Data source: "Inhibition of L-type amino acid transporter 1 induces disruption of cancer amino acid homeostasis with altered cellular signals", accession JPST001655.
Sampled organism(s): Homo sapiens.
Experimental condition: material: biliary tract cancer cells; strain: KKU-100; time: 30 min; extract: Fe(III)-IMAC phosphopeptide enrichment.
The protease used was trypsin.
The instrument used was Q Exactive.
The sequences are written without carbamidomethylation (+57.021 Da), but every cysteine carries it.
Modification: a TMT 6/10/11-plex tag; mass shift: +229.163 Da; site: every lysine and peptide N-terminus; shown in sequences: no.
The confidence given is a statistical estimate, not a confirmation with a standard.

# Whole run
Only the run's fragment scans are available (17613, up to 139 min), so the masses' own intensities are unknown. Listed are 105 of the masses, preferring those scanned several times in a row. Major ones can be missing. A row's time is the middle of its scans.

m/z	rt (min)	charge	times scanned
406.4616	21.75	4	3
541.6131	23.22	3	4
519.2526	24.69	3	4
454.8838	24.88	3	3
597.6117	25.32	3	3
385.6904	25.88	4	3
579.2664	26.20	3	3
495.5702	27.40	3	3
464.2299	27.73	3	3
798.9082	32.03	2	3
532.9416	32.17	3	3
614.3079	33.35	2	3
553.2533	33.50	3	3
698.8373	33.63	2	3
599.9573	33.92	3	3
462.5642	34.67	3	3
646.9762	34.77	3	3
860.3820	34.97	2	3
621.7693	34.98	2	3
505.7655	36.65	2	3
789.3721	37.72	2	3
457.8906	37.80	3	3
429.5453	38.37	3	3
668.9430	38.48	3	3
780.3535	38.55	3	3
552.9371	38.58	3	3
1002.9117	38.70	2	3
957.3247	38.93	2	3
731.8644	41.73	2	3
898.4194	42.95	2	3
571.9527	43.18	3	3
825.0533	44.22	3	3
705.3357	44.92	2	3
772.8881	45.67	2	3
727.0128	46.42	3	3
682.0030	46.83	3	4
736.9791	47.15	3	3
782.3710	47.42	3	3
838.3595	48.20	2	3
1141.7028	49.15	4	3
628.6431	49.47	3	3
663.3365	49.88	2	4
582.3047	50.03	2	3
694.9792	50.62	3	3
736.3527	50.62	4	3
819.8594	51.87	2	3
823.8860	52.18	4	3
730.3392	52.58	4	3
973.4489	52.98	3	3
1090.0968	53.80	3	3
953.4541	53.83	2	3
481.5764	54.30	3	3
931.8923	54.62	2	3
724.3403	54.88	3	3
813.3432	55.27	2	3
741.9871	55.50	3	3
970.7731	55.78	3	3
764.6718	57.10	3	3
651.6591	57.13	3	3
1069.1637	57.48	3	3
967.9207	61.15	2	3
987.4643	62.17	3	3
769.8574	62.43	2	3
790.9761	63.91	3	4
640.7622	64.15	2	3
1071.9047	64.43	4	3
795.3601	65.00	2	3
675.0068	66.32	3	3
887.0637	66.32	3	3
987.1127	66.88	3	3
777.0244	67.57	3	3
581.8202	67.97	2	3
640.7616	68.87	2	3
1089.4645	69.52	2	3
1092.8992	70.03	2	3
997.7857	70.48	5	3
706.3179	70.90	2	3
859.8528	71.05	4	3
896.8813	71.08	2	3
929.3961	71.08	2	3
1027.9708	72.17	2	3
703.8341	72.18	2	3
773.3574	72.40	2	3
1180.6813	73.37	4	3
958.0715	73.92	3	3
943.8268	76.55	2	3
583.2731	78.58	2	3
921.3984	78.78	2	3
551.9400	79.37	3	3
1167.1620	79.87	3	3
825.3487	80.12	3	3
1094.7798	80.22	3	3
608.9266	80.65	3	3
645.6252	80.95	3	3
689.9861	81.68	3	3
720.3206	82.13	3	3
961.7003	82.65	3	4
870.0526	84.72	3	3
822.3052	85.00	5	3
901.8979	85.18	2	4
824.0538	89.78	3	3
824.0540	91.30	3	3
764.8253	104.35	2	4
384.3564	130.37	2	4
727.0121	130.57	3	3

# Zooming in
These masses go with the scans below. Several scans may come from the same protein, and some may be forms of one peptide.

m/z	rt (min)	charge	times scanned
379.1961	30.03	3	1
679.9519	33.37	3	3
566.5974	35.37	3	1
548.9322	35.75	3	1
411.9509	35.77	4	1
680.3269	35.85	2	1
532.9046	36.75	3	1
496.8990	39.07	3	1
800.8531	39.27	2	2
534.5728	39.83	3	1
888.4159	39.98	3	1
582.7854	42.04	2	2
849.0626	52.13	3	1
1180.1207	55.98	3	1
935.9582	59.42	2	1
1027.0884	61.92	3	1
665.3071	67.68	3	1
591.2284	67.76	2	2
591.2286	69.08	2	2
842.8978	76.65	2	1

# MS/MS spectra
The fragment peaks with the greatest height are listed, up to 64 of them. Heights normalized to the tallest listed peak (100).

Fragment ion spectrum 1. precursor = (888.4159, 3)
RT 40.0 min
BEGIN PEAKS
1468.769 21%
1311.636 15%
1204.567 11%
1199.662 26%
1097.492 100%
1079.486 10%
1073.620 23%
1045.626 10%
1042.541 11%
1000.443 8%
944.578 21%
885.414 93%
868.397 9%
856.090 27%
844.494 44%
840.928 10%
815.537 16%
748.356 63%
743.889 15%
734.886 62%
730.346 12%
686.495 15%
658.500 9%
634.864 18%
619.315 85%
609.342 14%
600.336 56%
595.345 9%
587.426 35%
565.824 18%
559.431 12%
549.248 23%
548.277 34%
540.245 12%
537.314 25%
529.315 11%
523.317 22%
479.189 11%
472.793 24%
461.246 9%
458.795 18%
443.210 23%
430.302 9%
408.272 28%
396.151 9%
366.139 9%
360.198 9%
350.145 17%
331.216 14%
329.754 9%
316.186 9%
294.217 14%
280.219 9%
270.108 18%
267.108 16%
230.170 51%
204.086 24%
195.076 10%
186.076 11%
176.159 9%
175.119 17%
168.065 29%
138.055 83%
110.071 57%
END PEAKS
Proposed peptide: KVEEEGS[Phospho]PGDPDHEASTQGR, 0.99
From: Opioid growth factor receptor (OGFR, Q9NZT2)
Labelled peaks:
m/z 175.12: y1
m/z 360.20: y3
m/z 461.25: y4
m/z 548.28: y5
m/z 619.32: y6
m/z 748.36: y7
m/z 885.41: y8
m/z 443.21: y8++
m/z 1000.44: y9
m/z 1097.49: y10
m/z 549.25: y10++
m/z 587.43: b1
m/z 294.22: b1++
m/z 686.50: b2
m/z 815.54: b3
m/z 408.27: b3++
m/z 944.58: b4
m/z 472.79: b4++
m/z 1073.62: b5
m/z 537.31: b5++
m/z 565.82: b6++
m/z 730.35: y7-H2O
m/z 868.40: y8-NH3
m/z 1079.49: y10-H2O
m/z 540.25: y10-H2O++
m/z 1199.66: b7-H3PO4
m/z 600.34: b7-H3PO4++
m/z 1468.77: b10-H3PO4
m/z 734.89: b10-H3PO4++
m/z 840.93: b12-H3PO4++
m/z 559.43: a1
m/z 658.50: a2
m/z 1045.63: a5
m/z 267.11: int HE
m/z 270.11: int PGD
m/z 350.15: int PDH
m/z 479.19: int PDHE
m/z 110.07: imm. H
m/z 230.17: tag ion

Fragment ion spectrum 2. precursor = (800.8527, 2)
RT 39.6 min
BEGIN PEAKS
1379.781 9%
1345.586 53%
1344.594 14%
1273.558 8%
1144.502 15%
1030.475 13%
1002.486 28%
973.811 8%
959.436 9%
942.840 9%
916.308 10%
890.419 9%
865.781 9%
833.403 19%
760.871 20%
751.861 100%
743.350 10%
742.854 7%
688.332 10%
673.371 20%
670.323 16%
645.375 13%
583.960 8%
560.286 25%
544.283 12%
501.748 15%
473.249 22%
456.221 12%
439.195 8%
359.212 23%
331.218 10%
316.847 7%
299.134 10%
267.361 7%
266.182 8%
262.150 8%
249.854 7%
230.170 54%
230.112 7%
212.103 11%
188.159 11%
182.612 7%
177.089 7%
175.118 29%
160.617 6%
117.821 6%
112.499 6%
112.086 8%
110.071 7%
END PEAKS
Proposed peptide: ENSLCGS[Phospho]APNSR, 0.99
From: DNA excision repair protein ERCC-6-like (ERCC6L, Q2NKX8)
Labelled peaks:
m/z 175.12: y1
m/z 262.15: y2
m/z 544.28: y5
m/z 359.21: b1
m/z 560.29: b3
m/z 673.37: b4
m/z 833.40: b5
m/z 890.42: b6
m/z 670.32: y7-H3PO4
m/z 959.44: b7-H3PO4
m/z 1030.48: b8-H3PO4
m/z 331.22: a1
m/z 645.38: a4
m/z 751.86: precursor-H3PO4++
m/z 212.10: int PN
m/z 299.13: int PNS
m/z 112.09: imm. R-NH3
m/z 230.17: tag ion

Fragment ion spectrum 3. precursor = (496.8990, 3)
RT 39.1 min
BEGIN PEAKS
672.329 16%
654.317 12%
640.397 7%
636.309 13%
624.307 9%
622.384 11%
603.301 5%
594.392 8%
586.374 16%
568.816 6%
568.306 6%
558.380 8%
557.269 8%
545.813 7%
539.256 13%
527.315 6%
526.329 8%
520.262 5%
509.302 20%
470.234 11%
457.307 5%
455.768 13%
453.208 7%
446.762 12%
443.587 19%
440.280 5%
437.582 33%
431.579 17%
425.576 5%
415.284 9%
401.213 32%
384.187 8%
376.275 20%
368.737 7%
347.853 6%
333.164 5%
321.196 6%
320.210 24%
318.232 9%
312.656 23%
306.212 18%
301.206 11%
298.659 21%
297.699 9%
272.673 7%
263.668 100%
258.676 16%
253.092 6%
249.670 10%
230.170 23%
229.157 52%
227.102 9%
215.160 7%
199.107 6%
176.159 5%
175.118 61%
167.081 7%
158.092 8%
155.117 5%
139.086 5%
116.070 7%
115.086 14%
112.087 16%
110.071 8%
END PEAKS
Proposed peptide: ARS[Phospho]LPSS[Phospho]PER, 0.90; else ARS[Phospho]LPS[Phospho]SPER, 0.05
From: Protein phosphatase 1 regulatory subunit 3D (PPP1R3D, O95685)
Labelled peaks for the leading candidate:
m/z 175.12: y1
m/z 401.21: y3
m/z 301.21: b1
m/z 457.31: b2
m/z 229.16: b2++
m/z 624.31: b3
m/z 312.66: b3++
m/z 158.09: y1-NH3
m/z 384.19: y3-NH3
m/z 470.23: y4-H3PO4
m/z 557.27: y5-H3PO4
m/z 654.32: y6-H3PO4
m/z 440.28: b2-NH3
m/z 526.33: b3-H3PO4
m/z 263.67: b3-H3PO4++
m/z 320.21: b4-H3PO4++
m/z 368.74: b5-H3PO4++
m/z 199.11: int PE-CO
m/z 227.10: int PE
m/z 112.09: imm. R-NH3
m/z 230.17: tag ion

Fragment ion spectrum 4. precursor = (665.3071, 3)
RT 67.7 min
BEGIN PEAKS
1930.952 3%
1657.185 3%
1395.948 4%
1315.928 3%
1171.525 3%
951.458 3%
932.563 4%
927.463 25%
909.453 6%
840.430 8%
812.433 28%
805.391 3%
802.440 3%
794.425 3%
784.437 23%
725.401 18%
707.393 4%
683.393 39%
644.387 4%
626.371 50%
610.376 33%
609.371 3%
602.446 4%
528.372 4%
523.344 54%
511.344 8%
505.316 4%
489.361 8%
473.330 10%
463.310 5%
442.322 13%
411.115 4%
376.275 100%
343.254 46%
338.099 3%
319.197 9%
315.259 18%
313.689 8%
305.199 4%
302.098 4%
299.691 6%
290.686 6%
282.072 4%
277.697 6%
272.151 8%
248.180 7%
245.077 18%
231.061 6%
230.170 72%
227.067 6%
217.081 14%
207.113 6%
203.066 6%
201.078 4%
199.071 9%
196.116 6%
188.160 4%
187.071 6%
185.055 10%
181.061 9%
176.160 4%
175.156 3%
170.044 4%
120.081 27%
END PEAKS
Proposed peptide: IVS[Phospho]DGEDEDDSFK, 0.99
From: DNA excision repair protein ERCC-6-like (ERCC6L, Q2NKX8)
Labelled peaks:
m/z 376.28: y1
m/z 523.34: y2
m/z 610.38: y3
m/z 725.40: y4
m/z 840.43: y5
m/z 343.25: b1
m/z 442.32: b2
m/z 707.39: y4-H2O
m/z 951.46: y6-H2O
m/z 511.34: b3-H3PO4
m/z 626.37: b4-H3PO4
m/z 683.39: b5-H3PO4
m/z 812.43: b6-H3PO4
m/z 927.46: b7-H3PO4
m/z 1171.53: b9-H3PO4
m/z 315.26: a1
m/z 185.06: int DS-H2O
m/z 187.07: int GE
m/z 203.07: int DS
m/z 217.08: int ED-CO
m/z 227.07: int ED-H2O
m/z 231.06: int DD
m/z 245.08: int ED
m/z 302.10: int DGE
m/z 120.08: imm. F
m/z 230.17: tag ion

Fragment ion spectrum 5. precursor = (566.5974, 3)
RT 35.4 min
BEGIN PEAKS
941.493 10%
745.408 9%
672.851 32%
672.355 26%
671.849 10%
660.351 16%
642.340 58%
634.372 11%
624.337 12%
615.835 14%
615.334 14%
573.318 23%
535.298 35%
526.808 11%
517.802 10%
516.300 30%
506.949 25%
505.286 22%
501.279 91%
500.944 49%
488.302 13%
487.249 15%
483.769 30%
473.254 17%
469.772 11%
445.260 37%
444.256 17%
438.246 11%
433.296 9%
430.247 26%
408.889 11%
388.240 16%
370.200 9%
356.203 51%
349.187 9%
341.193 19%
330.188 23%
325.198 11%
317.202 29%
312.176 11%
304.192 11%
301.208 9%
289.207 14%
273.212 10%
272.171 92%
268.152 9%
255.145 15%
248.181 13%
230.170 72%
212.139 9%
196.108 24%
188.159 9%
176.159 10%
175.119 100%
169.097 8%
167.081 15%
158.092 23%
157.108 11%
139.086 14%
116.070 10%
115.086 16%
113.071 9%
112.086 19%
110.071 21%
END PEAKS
Proposed peptide: no confident match

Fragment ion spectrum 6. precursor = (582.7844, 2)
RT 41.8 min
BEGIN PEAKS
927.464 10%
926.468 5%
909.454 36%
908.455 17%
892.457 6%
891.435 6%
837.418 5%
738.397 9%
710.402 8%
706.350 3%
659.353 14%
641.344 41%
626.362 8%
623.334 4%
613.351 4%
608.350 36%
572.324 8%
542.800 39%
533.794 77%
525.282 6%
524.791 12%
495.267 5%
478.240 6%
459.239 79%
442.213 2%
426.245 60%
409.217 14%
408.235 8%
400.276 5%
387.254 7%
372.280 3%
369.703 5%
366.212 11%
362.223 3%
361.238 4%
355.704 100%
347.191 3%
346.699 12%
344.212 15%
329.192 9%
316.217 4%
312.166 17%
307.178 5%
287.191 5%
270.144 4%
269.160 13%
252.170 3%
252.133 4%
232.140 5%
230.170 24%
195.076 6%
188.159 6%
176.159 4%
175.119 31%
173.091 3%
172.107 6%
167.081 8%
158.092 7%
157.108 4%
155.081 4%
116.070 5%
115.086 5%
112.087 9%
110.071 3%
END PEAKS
Proposed peptide: NDIS[Phospho]PPGR, 0.99
From: DNA excision repair protein ERCC-6-like (ERCC6L, Q2NKX8)
Labelled peaks:
m/z 175.12: y1
m/z 232.14: y2
m/z 329.19: y3
m/z 426.25: y4
m/z 344.21: b1
m/z 459.24: b2
m/z 572.32: b3
m/z 157.11: y1-H2O
m/z 158.09: y1-NH3
m/z 312.17: y3-NH3
m/z 408.24: y4-H2O
m/z 409.22: y4-NH3
m/z 495.27: y5-H3PO4
m/z 608.35: y6-H3PO4
m/z 442.21: b2-NH3
m/z 641.34: b4-H3PO4
m/z 738.40: b5-H3PO4
m/z 316.22: a1
m/z 533.79: precursor-H3PO4++
m/z 155.08: int PG
m/z 252.13: int PPG
m/z 112.09: imm. R-NH3
m/z 230.17: tag ion

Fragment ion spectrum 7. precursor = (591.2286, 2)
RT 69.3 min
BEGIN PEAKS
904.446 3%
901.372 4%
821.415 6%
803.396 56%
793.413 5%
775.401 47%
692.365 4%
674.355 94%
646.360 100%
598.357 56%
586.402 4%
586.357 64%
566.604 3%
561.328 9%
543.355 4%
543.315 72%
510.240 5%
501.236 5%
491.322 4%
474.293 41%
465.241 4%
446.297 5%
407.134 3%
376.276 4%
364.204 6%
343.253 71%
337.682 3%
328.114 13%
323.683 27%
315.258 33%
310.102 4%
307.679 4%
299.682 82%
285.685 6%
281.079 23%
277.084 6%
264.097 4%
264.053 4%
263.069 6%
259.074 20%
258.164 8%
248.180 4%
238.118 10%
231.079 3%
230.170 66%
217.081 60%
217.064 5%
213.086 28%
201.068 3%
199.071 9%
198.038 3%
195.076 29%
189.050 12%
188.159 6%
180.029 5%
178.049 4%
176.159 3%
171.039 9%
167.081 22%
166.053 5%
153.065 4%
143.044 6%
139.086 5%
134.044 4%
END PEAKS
Proposed peptide: LMS[Phospho]MEM[Oxidation]D, 0.99
From: Prostaglandin F2 receptor negative regulator (PTGFRN, Q9P2B2)
Labelled peaks:
m/z 134.04: y1
m/z 281.08: y2
m/z 343.25: b1
m/z 474.29: b2
m/z 901.37: b5
m/z 217.08: y2-CH4SO
m/z 263.07: y2-H2O
m/z 543.32: b3-H3PO4
m/z 674.36: b4-H3PO4
m/z 803.40: b5-H3PO4
m/z 315.26: a1
m/z 446.30: a2
m/z 230.17: tag ion

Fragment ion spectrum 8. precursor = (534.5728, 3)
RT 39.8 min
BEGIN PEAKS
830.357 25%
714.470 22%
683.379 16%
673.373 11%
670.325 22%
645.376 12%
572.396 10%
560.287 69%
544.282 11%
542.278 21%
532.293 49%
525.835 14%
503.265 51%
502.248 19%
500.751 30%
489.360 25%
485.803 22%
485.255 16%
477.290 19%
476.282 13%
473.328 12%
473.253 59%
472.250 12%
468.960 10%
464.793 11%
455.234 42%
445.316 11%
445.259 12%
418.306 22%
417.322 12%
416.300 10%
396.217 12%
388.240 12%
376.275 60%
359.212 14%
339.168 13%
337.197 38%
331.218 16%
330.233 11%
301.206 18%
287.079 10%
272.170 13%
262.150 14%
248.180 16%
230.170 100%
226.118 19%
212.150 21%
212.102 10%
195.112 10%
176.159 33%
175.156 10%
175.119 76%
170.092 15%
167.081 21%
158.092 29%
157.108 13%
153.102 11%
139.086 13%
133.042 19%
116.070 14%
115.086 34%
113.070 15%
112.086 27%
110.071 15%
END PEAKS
Proposed peptide: ENSLCGS[Phospho]APNSR picked at isotope +1, 0.80; else ENSLCGSAPNS[Phospho]R picked at isotope +1, 0.20
From: DNA excision repair protein ERCC-6-like (ERCC6L, Q2NKX8)
Labelled peaks for the leading candidate:
m/z 175.12: y1
m/z 262.15: y2
m/z 544.28: y5
m/z 359.21: b1
m/z 473.25: b2
m/z 560.29: b3
m/z 673.37: b4
m/z 157.11: y1-H2O
m/z 158.09: y1-NH3
m/z 455.23: y4-H2O
m/z 670.33: y7-H3PO4
m/z 830.36: y8-H3PO4
m/z 542.28: b3-H2O
m/z 331.22: a1
m/z 445.26: a2
m/z 532.29: a3
m/z 645.38: a4
m/z 112.09: imm. R-NH3
m/z 133.04: imm. C(cam)
m/z 230.17: tag ion

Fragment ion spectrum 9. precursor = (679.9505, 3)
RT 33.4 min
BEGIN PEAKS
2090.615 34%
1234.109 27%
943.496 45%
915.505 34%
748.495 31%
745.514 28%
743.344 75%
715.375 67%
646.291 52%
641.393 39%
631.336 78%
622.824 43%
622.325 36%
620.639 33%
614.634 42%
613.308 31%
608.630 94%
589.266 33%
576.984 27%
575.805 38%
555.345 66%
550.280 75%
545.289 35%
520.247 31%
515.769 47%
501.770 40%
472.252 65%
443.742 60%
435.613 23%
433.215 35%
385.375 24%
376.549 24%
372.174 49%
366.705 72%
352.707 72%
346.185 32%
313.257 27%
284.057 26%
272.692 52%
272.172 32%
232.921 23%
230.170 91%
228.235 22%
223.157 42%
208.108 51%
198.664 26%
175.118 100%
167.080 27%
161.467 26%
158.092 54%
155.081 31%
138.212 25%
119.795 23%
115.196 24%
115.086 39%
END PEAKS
Proposed peptide: RSVCPGGSS[Phospho]PGS[Phospho]SSGGGR, 0.85; else RSVCPGGSS[Phospho]PGSS[Phospho]SGGGR, 0.10
From: Ankyrin repeat domain-containing protein SOWAHC (SOWAHC, Q53LP3)
Labelled peaks for the leading candidate:
m/z 175.12: y1
m/z 346.19: y4
m/z 433.22: y5
m/z 520.25: y6
m/z 366.71: b4++
m/z 443.74: b6++
m/z 943.50: b7
m/z 472.25: b7++
m/z 515.77: b8++
m/z 158.09: y1-NH3
m/z 208.11: y5-H2O++
m/z 589.27: y7-H3PO4
m/z 646.29: y8-H3PO4
m/z 743.34: y9-H3PO4
m/z 372.17: y9-H3PO4++
m/z 555.35: b3-NH3
m/z 715.38: b4-NH3
m/z 550.28: b9-H3PO4++
m/z 915.51: a7
m/z 155.08: int PG
m/z 230.17: tag ion

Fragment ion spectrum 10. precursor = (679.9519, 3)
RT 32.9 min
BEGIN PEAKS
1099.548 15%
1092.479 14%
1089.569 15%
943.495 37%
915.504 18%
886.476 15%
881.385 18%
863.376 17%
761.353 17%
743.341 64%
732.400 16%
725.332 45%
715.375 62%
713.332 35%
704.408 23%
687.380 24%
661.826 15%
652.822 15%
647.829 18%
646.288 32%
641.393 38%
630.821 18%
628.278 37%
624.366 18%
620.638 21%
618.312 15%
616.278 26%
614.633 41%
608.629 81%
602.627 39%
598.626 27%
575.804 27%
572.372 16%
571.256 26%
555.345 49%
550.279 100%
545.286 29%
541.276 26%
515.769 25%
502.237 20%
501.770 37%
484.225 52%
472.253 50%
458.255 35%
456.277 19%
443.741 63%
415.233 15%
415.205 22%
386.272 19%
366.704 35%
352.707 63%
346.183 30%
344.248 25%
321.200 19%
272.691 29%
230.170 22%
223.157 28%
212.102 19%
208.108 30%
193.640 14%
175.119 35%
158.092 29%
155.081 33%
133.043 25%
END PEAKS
Same precursor as scan 9. A modification may sit on another residue here, which would move the fragments between the two sites. Shared peaks include scan 9's b4++, b6++, b7, b7++, b8++, y1 and y4.
Proposed peptide: RSVCPGGSS[Phospho]PGSSS[Phospho]GGGR, 0.90; else RSVCPGGSS[Phospho]PGSS[Phospho]SGGGR, 0.10
From: Ankyrin repeat domain-containing protein SOWAHC (SOWAHC, Q53LP3)
Labelled peaks for the leading candidate:
m/z 175.12: y1
m/z 346.18: y4
m/z 386.27: b1
m/z 193.64: b1++
m/z 572.37: b3
m/z 732.40: b4
m/z 366.70: b4++
m/z 415.23: b5++
m/z 886.48: b6
m/z 443.74: b6++
m/z 943.50: b7
m/z 472.25: b7++
m/z 515.77: b8++
m/z 158.09: y1-NH3
m/z 415.21: y5-H3PO4
m/z 208.11: y5-H3PO4++
m/z 502.24: y6-H3PO4
m/z 646.29: y8-H3PO4
m/z 743.34: y9-H3PO4
m/z 456.28: b2-NH3
m/z 555.35: b3-NH3
m/z 715.38: b4-NH3
m/z 1099.55: b9-H3PO4
m/z 550.28: b9-H3PO4++
m/z 704.41: a4
m/z 915.50: a7
m/z 155.08: int PG
m/z 212.10: int PGG
m/z 133.04: imm. C(cam)
m/z 230.17: tag ion

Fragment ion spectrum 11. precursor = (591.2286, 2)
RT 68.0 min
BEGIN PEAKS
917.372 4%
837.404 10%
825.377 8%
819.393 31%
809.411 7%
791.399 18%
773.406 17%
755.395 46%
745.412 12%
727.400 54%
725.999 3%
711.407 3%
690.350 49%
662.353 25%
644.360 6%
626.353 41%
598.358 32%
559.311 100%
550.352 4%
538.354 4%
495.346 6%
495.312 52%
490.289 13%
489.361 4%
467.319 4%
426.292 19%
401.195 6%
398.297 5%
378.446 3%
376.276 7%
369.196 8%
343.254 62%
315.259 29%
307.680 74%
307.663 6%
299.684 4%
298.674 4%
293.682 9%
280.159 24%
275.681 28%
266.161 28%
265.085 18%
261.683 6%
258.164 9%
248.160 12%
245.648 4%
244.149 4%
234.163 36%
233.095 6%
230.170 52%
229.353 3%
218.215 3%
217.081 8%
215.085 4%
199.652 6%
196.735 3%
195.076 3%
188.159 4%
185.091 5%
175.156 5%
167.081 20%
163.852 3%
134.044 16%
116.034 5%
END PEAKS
Proposed peptide: LM[Oxidation]S[Phospho]MEMD, 0.99
From: Prostaglandin F2 receptor negative regulator (PTGFRN, Q9P2B2)
Labelled peaks:
m/z 134.04: y1
m/z 265.09: y2
m/z 343.25: b1
m/z 490.29: b2
m/z 917.37: b5
m/z 116.03: y1-H2O
m/z 426.29: b2-CH4SO
m/z 559.31: b3-H3PO4
m/z 690.35: b4-H3PO4
m/z 819.39: b5-H3PO4
m/z 315.26: a1
m/z 230.17: tag ion

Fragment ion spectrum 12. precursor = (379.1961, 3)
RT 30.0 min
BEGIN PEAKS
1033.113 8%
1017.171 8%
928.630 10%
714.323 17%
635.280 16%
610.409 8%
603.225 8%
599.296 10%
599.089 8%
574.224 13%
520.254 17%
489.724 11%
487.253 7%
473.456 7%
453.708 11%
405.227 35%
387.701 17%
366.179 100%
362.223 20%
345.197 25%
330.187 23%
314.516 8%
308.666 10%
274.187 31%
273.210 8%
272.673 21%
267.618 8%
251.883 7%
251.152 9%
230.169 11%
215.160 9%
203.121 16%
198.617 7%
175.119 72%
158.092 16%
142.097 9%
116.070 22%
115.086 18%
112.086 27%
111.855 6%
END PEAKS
Proposed peptide: DRDDMVR, 0.99
From: Plasma membrane calcium-transporting ATPase 3 (ATP2B3, Q16720) (or a close relative)
Labelled peaks:
m/z 175.12: y1
m/z 274.19: y2
m/z 405.23: y3
m/z 520.25: y4
m/z 635.28: y5
m/z 345.20: b1
m/z 251.15: b2++
m/z 308.67: b3++
m/z 366.18: b4++
m/z 158.09: y1-NH3
m/z 599.30: b3-NH3
m/z 714.32: b4-NH3
m/z 112.09: imm. R-NH3
m/z 230.17: tag ion

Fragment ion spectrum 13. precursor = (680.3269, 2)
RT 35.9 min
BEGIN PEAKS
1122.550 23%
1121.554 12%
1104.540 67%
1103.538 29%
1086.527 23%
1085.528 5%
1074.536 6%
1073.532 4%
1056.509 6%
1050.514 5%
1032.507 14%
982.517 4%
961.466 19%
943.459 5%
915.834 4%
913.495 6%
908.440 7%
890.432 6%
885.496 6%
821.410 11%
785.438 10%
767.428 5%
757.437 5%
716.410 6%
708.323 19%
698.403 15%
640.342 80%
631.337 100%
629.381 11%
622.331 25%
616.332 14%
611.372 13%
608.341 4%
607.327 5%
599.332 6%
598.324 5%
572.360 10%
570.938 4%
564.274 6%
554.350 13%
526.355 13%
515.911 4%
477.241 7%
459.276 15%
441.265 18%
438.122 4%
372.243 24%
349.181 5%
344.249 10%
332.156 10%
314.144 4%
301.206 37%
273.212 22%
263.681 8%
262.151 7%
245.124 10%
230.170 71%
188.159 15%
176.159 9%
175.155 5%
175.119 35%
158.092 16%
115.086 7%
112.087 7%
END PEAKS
Proposed peptide: AAS[Phospho]LGSSQSSR, 0.75; else AASLGS[Phospho]SQSSR, 0.15
From: Isoform 5 of Calpastatin (CAST, P20810-5)
Labelled peaks for the leading candidate:
m/z 175.12: y1
m/z 262.15: y2
m/z 349.18: y3
m/z 477.24: y4
m/z 564.27: y5
m/z 708.32: y7
m/z 821.41: y8
m/z 301.21: b1
m/z 372.24: b2
m/z 158.09: y1-NH3
m/z 245.12: y2-NH3
m/z 332.16: y3-NH3
m/z 890.43: y9-H3PO4
m/z 961.47: y10-H3PO4
m/z 441.27: b3-H3PO4
m/z 554.35: b4-H3PO4
m/z 611.37: b5-H3PO4
m/z 698.40: b6-H3PO4
m/z 785.44: b7-H3PO4
m/z 913.50: b8-H3PO4
m/z 273.21: a1
m/z 344.25: a2
m/z 631.34: precursor-H3PO4++
m/z 112.09: imm. R-NH3
m/z 230.17: tag ion

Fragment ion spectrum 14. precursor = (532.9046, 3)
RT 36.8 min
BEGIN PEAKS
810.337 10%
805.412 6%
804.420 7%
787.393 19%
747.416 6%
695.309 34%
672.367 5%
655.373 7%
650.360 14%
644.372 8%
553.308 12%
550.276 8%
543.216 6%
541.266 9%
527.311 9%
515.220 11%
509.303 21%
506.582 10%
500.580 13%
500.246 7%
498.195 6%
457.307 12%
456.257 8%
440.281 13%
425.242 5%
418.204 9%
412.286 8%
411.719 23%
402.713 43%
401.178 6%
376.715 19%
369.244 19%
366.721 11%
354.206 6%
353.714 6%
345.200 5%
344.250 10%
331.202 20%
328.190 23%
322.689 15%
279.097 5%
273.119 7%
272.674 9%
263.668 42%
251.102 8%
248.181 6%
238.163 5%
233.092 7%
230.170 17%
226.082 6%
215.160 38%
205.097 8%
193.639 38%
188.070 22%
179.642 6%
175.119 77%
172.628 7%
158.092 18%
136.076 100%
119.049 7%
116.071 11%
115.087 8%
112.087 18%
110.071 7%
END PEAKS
Proposed peptide: RAS[Phospho]YDYNQDR, 0.99
From: Msx2-interacting protein (SPEN, Q96T58)
Labelled peaks:
m/z 175.12: y1
m/z 418.20: y3
m/z 695.31: y5
m/z 810.34: y6
m/z 193.64: b1++
m/z 457.31: b2
m/z 158.09: y1-NH3
m/z 273.12: y2-NH3
m/z 401.18: y3-NH3
m/z 515.22: y4-NH3
m/z 440.28: b2-NH3
m/z 263.67: b3-H3PO4++
m/z 345.20: b4-H3PO4++
m/z 804.42: b5-H3PO4
m/z 402.71: b5-H3PO4++
m/z 541.27: b7-H3PO4++
m/z 500.25: precursor-H3PO4+++
m/z 251.10: int YD-CO
m/z 279.10: int YD
m/z 112.09: imm. R-NH3
m/z 136.08: imm. Y
m/z 230.17: tag ion
m/z 500.58: precursor-H3PO4+++ M+1

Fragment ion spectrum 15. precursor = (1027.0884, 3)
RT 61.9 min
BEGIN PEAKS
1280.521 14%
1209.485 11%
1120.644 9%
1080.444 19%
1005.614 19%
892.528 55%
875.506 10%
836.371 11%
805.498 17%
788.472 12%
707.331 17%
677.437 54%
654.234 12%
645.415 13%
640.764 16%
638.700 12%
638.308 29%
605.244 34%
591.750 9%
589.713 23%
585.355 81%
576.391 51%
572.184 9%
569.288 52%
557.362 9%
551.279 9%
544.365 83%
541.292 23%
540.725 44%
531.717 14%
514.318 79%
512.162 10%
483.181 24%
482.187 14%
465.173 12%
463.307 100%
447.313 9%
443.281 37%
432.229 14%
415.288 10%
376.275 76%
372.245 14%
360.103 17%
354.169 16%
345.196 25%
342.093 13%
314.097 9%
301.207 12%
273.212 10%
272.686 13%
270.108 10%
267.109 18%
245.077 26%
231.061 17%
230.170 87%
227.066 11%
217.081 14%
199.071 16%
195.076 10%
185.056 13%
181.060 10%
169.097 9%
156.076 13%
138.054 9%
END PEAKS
Proposed peptide: DSHS[Phospho]S[Phospho]EEDEAS[Phospho]SQTDLSQTISK, 0.40; else DSHS[Phospho]S[Phospho]EEDEASS[Phospho]QTDLSQTISK, 0.35; else DSHS[Phospho]S[Phospho]EEDEASSQT[Phospho]DLSQTISK, 0.20
From: Torsin-1A-interacting protein 1 (TOR1AIP1, Q5JTV8)
Labelled peaks for the leading candidate:
m/z 376.28: y1
m/z 463.31: y2
m/z 576.39: y3
m/z 677.44: y4
m/z 805.50: y5
m/z 892.53: y6
m/z 1005.61: y7
m/z 1120.64: y8
m/z 345.20: b1
m/z 432.23: b2
m/z 569.29: b3
m/z 638.70: b8++
m/z 788.47: y5-NH3
m/z 875.51: y6-NH3
m/z 551.28: b3-H2O
m/z 638.31: b4-H3PO4
m/z 572.18: b7-H2O++
m/z 589.71: b8-H3PO4++
m/z 654.23: b9-H3PO4++
m/z 541.29: a3
m/z 230.17: tag ion

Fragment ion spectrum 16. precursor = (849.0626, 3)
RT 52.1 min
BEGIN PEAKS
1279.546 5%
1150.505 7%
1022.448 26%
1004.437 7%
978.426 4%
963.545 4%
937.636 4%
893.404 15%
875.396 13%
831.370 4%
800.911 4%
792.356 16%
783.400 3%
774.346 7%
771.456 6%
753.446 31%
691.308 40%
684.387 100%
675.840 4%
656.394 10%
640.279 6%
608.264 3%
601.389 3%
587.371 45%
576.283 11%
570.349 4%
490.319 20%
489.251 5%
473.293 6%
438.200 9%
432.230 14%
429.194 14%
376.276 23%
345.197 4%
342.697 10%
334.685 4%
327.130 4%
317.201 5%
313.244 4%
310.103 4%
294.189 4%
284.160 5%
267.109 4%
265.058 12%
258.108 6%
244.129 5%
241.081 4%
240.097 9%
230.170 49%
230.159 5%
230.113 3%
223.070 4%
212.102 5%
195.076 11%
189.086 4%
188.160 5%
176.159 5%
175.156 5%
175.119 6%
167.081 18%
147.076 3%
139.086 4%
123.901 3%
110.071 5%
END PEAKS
Proposed peptide: SDGSDTTEQESTNLPS[Phospho]PNK, 0.70; else SDGSDTTEQEST[Phospho]NLPSPNK, 0.15; else SDGSDTTEQES[Phospho]TNLPSPNK, 0.10
From: Very large A-kinase anchor protein (CRYBG3, Q68DQ2)
Labelled peaks for the leading candidate:
m/z 376.28: y1
m/z 490.32: y2
m/z 587.37: y3
m/z 294.19: y3++
m/z 317.20: b1
m/z 432.23: b2
m/z 489.25: b3
m/z 576.28: b4
m/z 691.31: b5
m/z 792.36: b6
m/z 893.40: b7
m/z 1022.45: b8
m/z 1150.51: b9
m/z 1279.55: b10
m/z 473.29: y2-NH3
m/z 570.35: y3-NH3
m/z 656.39: y4-H3PO4
m/z 753.45: y5-H3PO4
m/z 774.35: b6-H2O
m/z 875.40: b7-H2O
m/z 1004.44: b8-H2O
m/z 189.09: int ST
m/z 212.10: int PN
m/z 230.11: int EQ-CO
m/z 240.10: int EQ-H2O
m/z 258.11: int EQ
m/z 265.06: int PS[Phospho]
m/z 230.17: tag ion

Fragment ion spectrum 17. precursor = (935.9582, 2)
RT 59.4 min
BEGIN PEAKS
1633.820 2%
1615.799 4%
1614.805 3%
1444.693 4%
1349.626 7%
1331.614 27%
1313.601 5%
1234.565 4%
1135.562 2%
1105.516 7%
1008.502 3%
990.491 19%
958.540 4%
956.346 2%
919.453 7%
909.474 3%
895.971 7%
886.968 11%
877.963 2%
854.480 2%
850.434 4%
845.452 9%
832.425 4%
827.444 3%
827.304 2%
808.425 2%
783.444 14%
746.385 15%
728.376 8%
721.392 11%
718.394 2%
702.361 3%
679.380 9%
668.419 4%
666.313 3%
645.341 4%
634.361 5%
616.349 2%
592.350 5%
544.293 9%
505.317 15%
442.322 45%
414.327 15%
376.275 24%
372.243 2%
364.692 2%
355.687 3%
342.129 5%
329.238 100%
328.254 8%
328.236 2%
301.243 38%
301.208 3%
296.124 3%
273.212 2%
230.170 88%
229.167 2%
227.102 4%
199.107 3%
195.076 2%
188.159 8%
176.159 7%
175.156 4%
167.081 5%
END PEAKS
Proposed peptide: VIPEDAS[Phospho]ESEEK, 0.99
From: Activity-dependent neuroprotector homeobox protein (ADNP, Q9H2P0)
Labelled peaks:
m/z 376.28: y1
m/z 505.32: y2
m/z 634.36: y3
m/z 721.39: y4
m/z 850.43: y5
m/z 329.24: b1
m/z 442.32: b2
m/z 668.42: b4
m/z 783.44: b5
m/z 854.48: b6
m/z 616.35: y3-H2O
m/z 832.43: y5-H2O
m/z 919.45: y6-H3PO4
m/z 990.49: y7-H3PO4
m/z 1105.52: y8-H3PO4
m/z 1234.57: y9-H3PO4
m/z 1331.61: y10-H3PO4
m/z 666.31: y10-H3PO4++
m/z 1444.69: y11-H3PO4
m/z 301.24: a1
m/z 414.33: a2
m/z 886.97: precursor-H3PO4++
m/z 199.11: int PE-CO
m/z 227.10: int PE
m/z 342.13: int PED
m/z 230.17: tag ion

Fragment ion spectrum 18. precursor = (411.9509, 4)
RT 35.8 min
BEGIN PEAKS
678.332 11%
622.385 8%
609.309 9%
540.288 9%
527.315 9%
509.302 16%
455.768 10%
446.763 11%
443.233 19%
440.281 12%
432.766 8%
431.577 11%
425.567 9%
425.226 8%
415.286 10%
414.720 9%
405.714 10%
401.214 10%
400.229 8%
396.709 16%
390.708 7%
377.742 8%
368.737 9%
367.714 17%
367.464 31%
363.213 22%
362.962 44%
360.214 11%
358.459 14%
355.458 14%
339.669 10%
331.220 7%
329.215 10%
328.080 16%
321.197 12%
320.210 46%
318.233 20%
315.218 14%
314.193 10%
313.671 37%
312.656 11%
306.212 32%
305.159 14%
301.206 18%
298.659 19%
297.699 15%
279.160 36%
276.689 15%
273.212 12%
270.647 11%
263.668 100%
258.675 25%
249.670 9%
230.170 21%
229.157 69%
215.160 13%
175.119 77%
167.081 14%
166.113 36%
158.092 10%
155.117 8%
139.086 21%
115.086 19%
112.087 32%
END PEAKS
Compared with scan 3, the neutral mass is about 156.10 Da heavier. Shared peaks include scan 3's b1, b2++, b3++ and y1.
Proposed peptide: ARS[Phospho]LPSS[Phospho]PERR, 0.95
From: Protein phosphatase 1 regulatory subunit 3D (PPP1R3D, O95685)
Labelled peaks:
m/z 175.12: y1
m/z 331.22: y2
m/z 166.11: y2++
m/z 279.16: y4++
m/z 301.21: b1
m/z 229.16: b2++
m/z 312.66: b3++
m/z 158.09: y1-NH3
m/z 314.19: y2-NH3
m/z 443.23: y3-NH3
m/z 540.29: y4-NH3
m/z 270.65: y4-NH3++
m/z 313.67: y5-H3PO4++
m/z 405.71: y7-H3PO4++
m/z 440.28: b2-NH3
m/z 263.67: b3-H3PO4++
m/z 320.21: b4-H3PO4++
m/z 368.74: b5-H3PO4++
m/z 273.21: a1
m/z 112.09: imm. R-NH3
m/z 230.17: tag ion

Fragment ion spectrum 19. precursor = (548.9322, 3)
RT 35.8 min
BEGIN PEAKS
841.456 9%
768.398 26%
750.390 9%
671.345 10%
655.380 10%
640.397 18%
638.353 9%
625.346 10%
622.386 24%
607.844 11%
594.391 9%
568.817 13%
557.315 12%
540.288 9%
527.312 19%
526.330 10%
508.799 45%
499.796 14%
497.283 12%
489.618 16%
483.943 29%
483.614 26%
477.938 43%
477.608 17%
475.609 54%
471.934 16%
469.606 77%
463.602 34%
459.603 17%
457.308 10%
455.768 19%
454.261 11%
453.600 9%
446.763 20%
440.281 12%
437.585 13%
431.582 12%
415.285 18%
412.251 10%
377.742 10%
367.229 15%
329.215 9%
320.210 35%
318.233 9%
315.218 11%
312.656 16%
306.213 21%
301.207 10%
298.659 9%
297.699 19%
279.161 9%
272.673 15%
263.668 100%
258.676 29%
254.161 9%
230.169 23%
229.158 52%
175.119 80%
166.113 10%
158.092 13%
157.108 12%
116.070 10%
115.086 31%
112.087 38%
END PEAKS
The same neutral mass as scan 18, at another charge and at about the same time. A modification may sit on another residue here, which would move the fragments between the two sites. Shared peaks include that scan's b1, b2++, y1, y2++ and y4++.
Proposed peptide: ARSLPS[Phospho]S[Phospho]PERR, 0.95
From: Protein phosphatase 1 regulatory subunit 3D (PPP1R3D, O95685)
Labelled peaks:
m/z 175.12: y1
m/z 166.11: y2++
m/z 557.32: y4
m/z 279.16: y4++
m/z 301.21: b1
m/z 457.31: b2
m/z 229.16: b2++
m/z 272.67: b3++
m/z 329.22: b4++
m/z 377.74: b5++
m/z 157.11: y1-H2O
m/z 158.09: y1-NH3
m/z 540.29: y4-NH3
m/z 440.28: b2-NH3
m/z 526.33: b3-H2O
m/z 527.31: b3-NH3
m/z 263.67: b3-H2O++
m/z 640.40: b4-NH3
m/z 320.21: b4-H2O++
m/z 412.25: b6-H3PO4++
m/z 112.09: imm. R-NH3
m/z 230.17: tag ion

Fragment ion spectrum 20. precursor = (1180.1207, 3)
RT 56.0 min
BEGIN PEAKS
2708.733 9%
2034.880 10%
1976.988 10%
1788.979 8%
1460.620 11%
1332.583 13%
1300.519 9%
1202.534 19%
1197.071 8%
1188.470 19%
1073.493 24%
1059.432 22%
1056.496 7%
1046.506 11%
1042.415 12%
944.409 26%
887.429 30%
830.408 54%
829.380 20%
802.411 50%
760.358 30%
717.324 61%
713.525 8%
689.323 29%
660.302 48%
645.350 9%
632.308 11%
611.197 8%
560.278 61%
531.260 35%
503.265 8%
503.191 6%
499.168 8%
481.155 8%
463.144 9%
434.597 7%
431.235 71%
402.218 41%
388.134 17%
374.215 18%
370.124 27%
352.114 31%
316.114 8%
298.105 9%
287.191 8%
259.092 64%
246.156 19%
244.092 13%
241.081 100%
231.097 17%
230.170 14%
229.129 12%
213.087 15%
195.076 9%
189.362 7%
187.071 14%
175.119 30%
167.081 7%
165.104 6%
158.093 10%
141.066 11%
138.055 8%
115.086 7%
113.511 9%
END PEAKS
Proposed peptide: unknown

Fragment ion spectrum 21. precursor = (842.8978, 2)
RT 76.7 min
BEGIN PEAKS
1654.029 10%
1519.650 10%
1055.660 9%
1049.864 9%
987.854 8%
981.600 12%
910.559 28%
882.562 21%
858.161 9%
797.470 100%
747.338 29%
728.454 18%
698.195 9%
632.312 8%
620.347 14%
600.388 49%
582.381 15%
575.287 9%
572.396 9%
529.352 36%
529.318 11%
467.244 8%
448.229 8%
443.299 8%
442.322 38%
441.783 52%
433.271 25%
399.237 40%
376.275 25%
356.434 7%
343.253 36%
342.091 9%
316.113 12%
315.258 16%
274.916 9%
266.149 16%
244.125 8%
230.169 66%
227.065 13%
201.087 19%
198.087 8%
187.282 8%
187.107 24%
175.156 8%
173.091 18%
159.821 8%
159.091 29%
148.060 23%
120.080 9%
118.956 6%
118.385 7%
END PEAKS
Proposed peptide: IVSAQS[Phospho]LAEDDVE, 0.99
From: Mitochondrial import receptor subunit TOM20 homolog (TOMM20, Q15388)
Labelled peaks:
m/z 148.06: y1
m/z 343.25: b1
m/z 442.32: b2
m/z 529.35: b3
m/z 600.39: b4
m/z 728.45: b5
m/z 582.38: b4-H2O
m/z 797.47: b6-H3PO4
m/z 910.56: b7-H3PO4
m/z 315.26: a1
m/z 572.40: a4
m/z 316.11: int AED
m/z 230.17: tag ion

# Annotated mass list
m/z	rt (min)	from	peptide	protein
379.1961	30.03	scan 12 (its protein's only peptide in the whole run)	DRDDMVR	ATP2B3 (or a close relative) (rests on one peptide)
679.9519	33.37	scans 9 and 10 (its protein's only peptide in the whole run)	RSVCPGGSS[Phospho]PGSSS[Phospho]GGGR (site uncertain)	SOWAHC (rests on one peptide)
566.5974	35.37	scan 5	unknown	-
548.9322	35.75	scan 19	ARSLPS[Phospho]S[Phospho]PERR	PPP1R3D
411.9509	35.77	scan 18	ARS[Phospho]LPSS[Phospho]PERR	PPP1R3D
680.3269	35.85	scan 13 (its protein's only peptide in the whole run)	AAS[Phospho]LGSSQSSR (site uncertain)	CAST (rests on one peptide)
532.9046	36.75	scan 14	RAS[Phospho]YDYNQDR	SPEN
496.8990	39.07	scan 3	ARS[Phospho]LPSS[Phospho]PER (site uncertain)	PPP1R3D
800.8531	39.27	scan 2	ENSLCGS[Phospho]APNSR	ERCC6L
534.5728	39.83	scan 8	ENSLCGS[Phospho]APNSR picked at isotope +1 (site uncertain)	ERCC6L
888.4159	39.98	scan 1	KVEEEGS[Phospho]PGDPDHEASTQGR	OGFR
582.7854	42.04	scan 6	NDIS[Phospho]PPGR	ERCC6L
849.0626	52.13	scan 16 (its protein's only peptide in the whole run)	SDGSDTTEQESTNLPS[Phospho]PNK (site uncertain)	CRYBG3 (rests on one peptide)
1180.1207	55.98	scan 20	unknown	-
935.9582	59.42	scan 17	VIPEDAS[Phospho]ESEEK	ADNP
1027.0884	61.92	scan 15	DSHS[Phospho]S[Phospho]EEDEAS[Phospho]SQTDLSQTISK (site uncertain)	TOR1AIP1
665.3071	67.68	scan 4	IVS[Phospho]DGEDEDDSFK	ERCC6L
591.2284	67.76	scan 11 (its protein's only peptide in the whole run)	LM[Oxidation]S[Phospho]MEMD	PTGFRN (rests on one peptide)
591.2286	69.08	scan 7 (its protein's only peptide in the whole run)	LMS[Phospho]MEM[Oxidation]D	PTGFRN (rests on one peptide)
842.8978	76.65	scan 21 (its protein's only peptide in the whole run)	IVSAQS[Phospho]LAEDDVE	TOMM20 (rests on one peptide)

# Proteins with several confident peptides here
- Scans 2, 4, 6 and 8: 3 peptides of DNA excision repair protein ERCC-6-like (ERCC6L, Q2NKX8). These scans cover residues 978-989, 1026-1038 and 1066-1073 of its 1250 residues.
- Scans 3, 18 and 19: 2 peptides of Protein phosphatase 1 regulatory subunit 3D (PPP1R3D, O95685). These scans cover residues 72-82 of its 299 residues.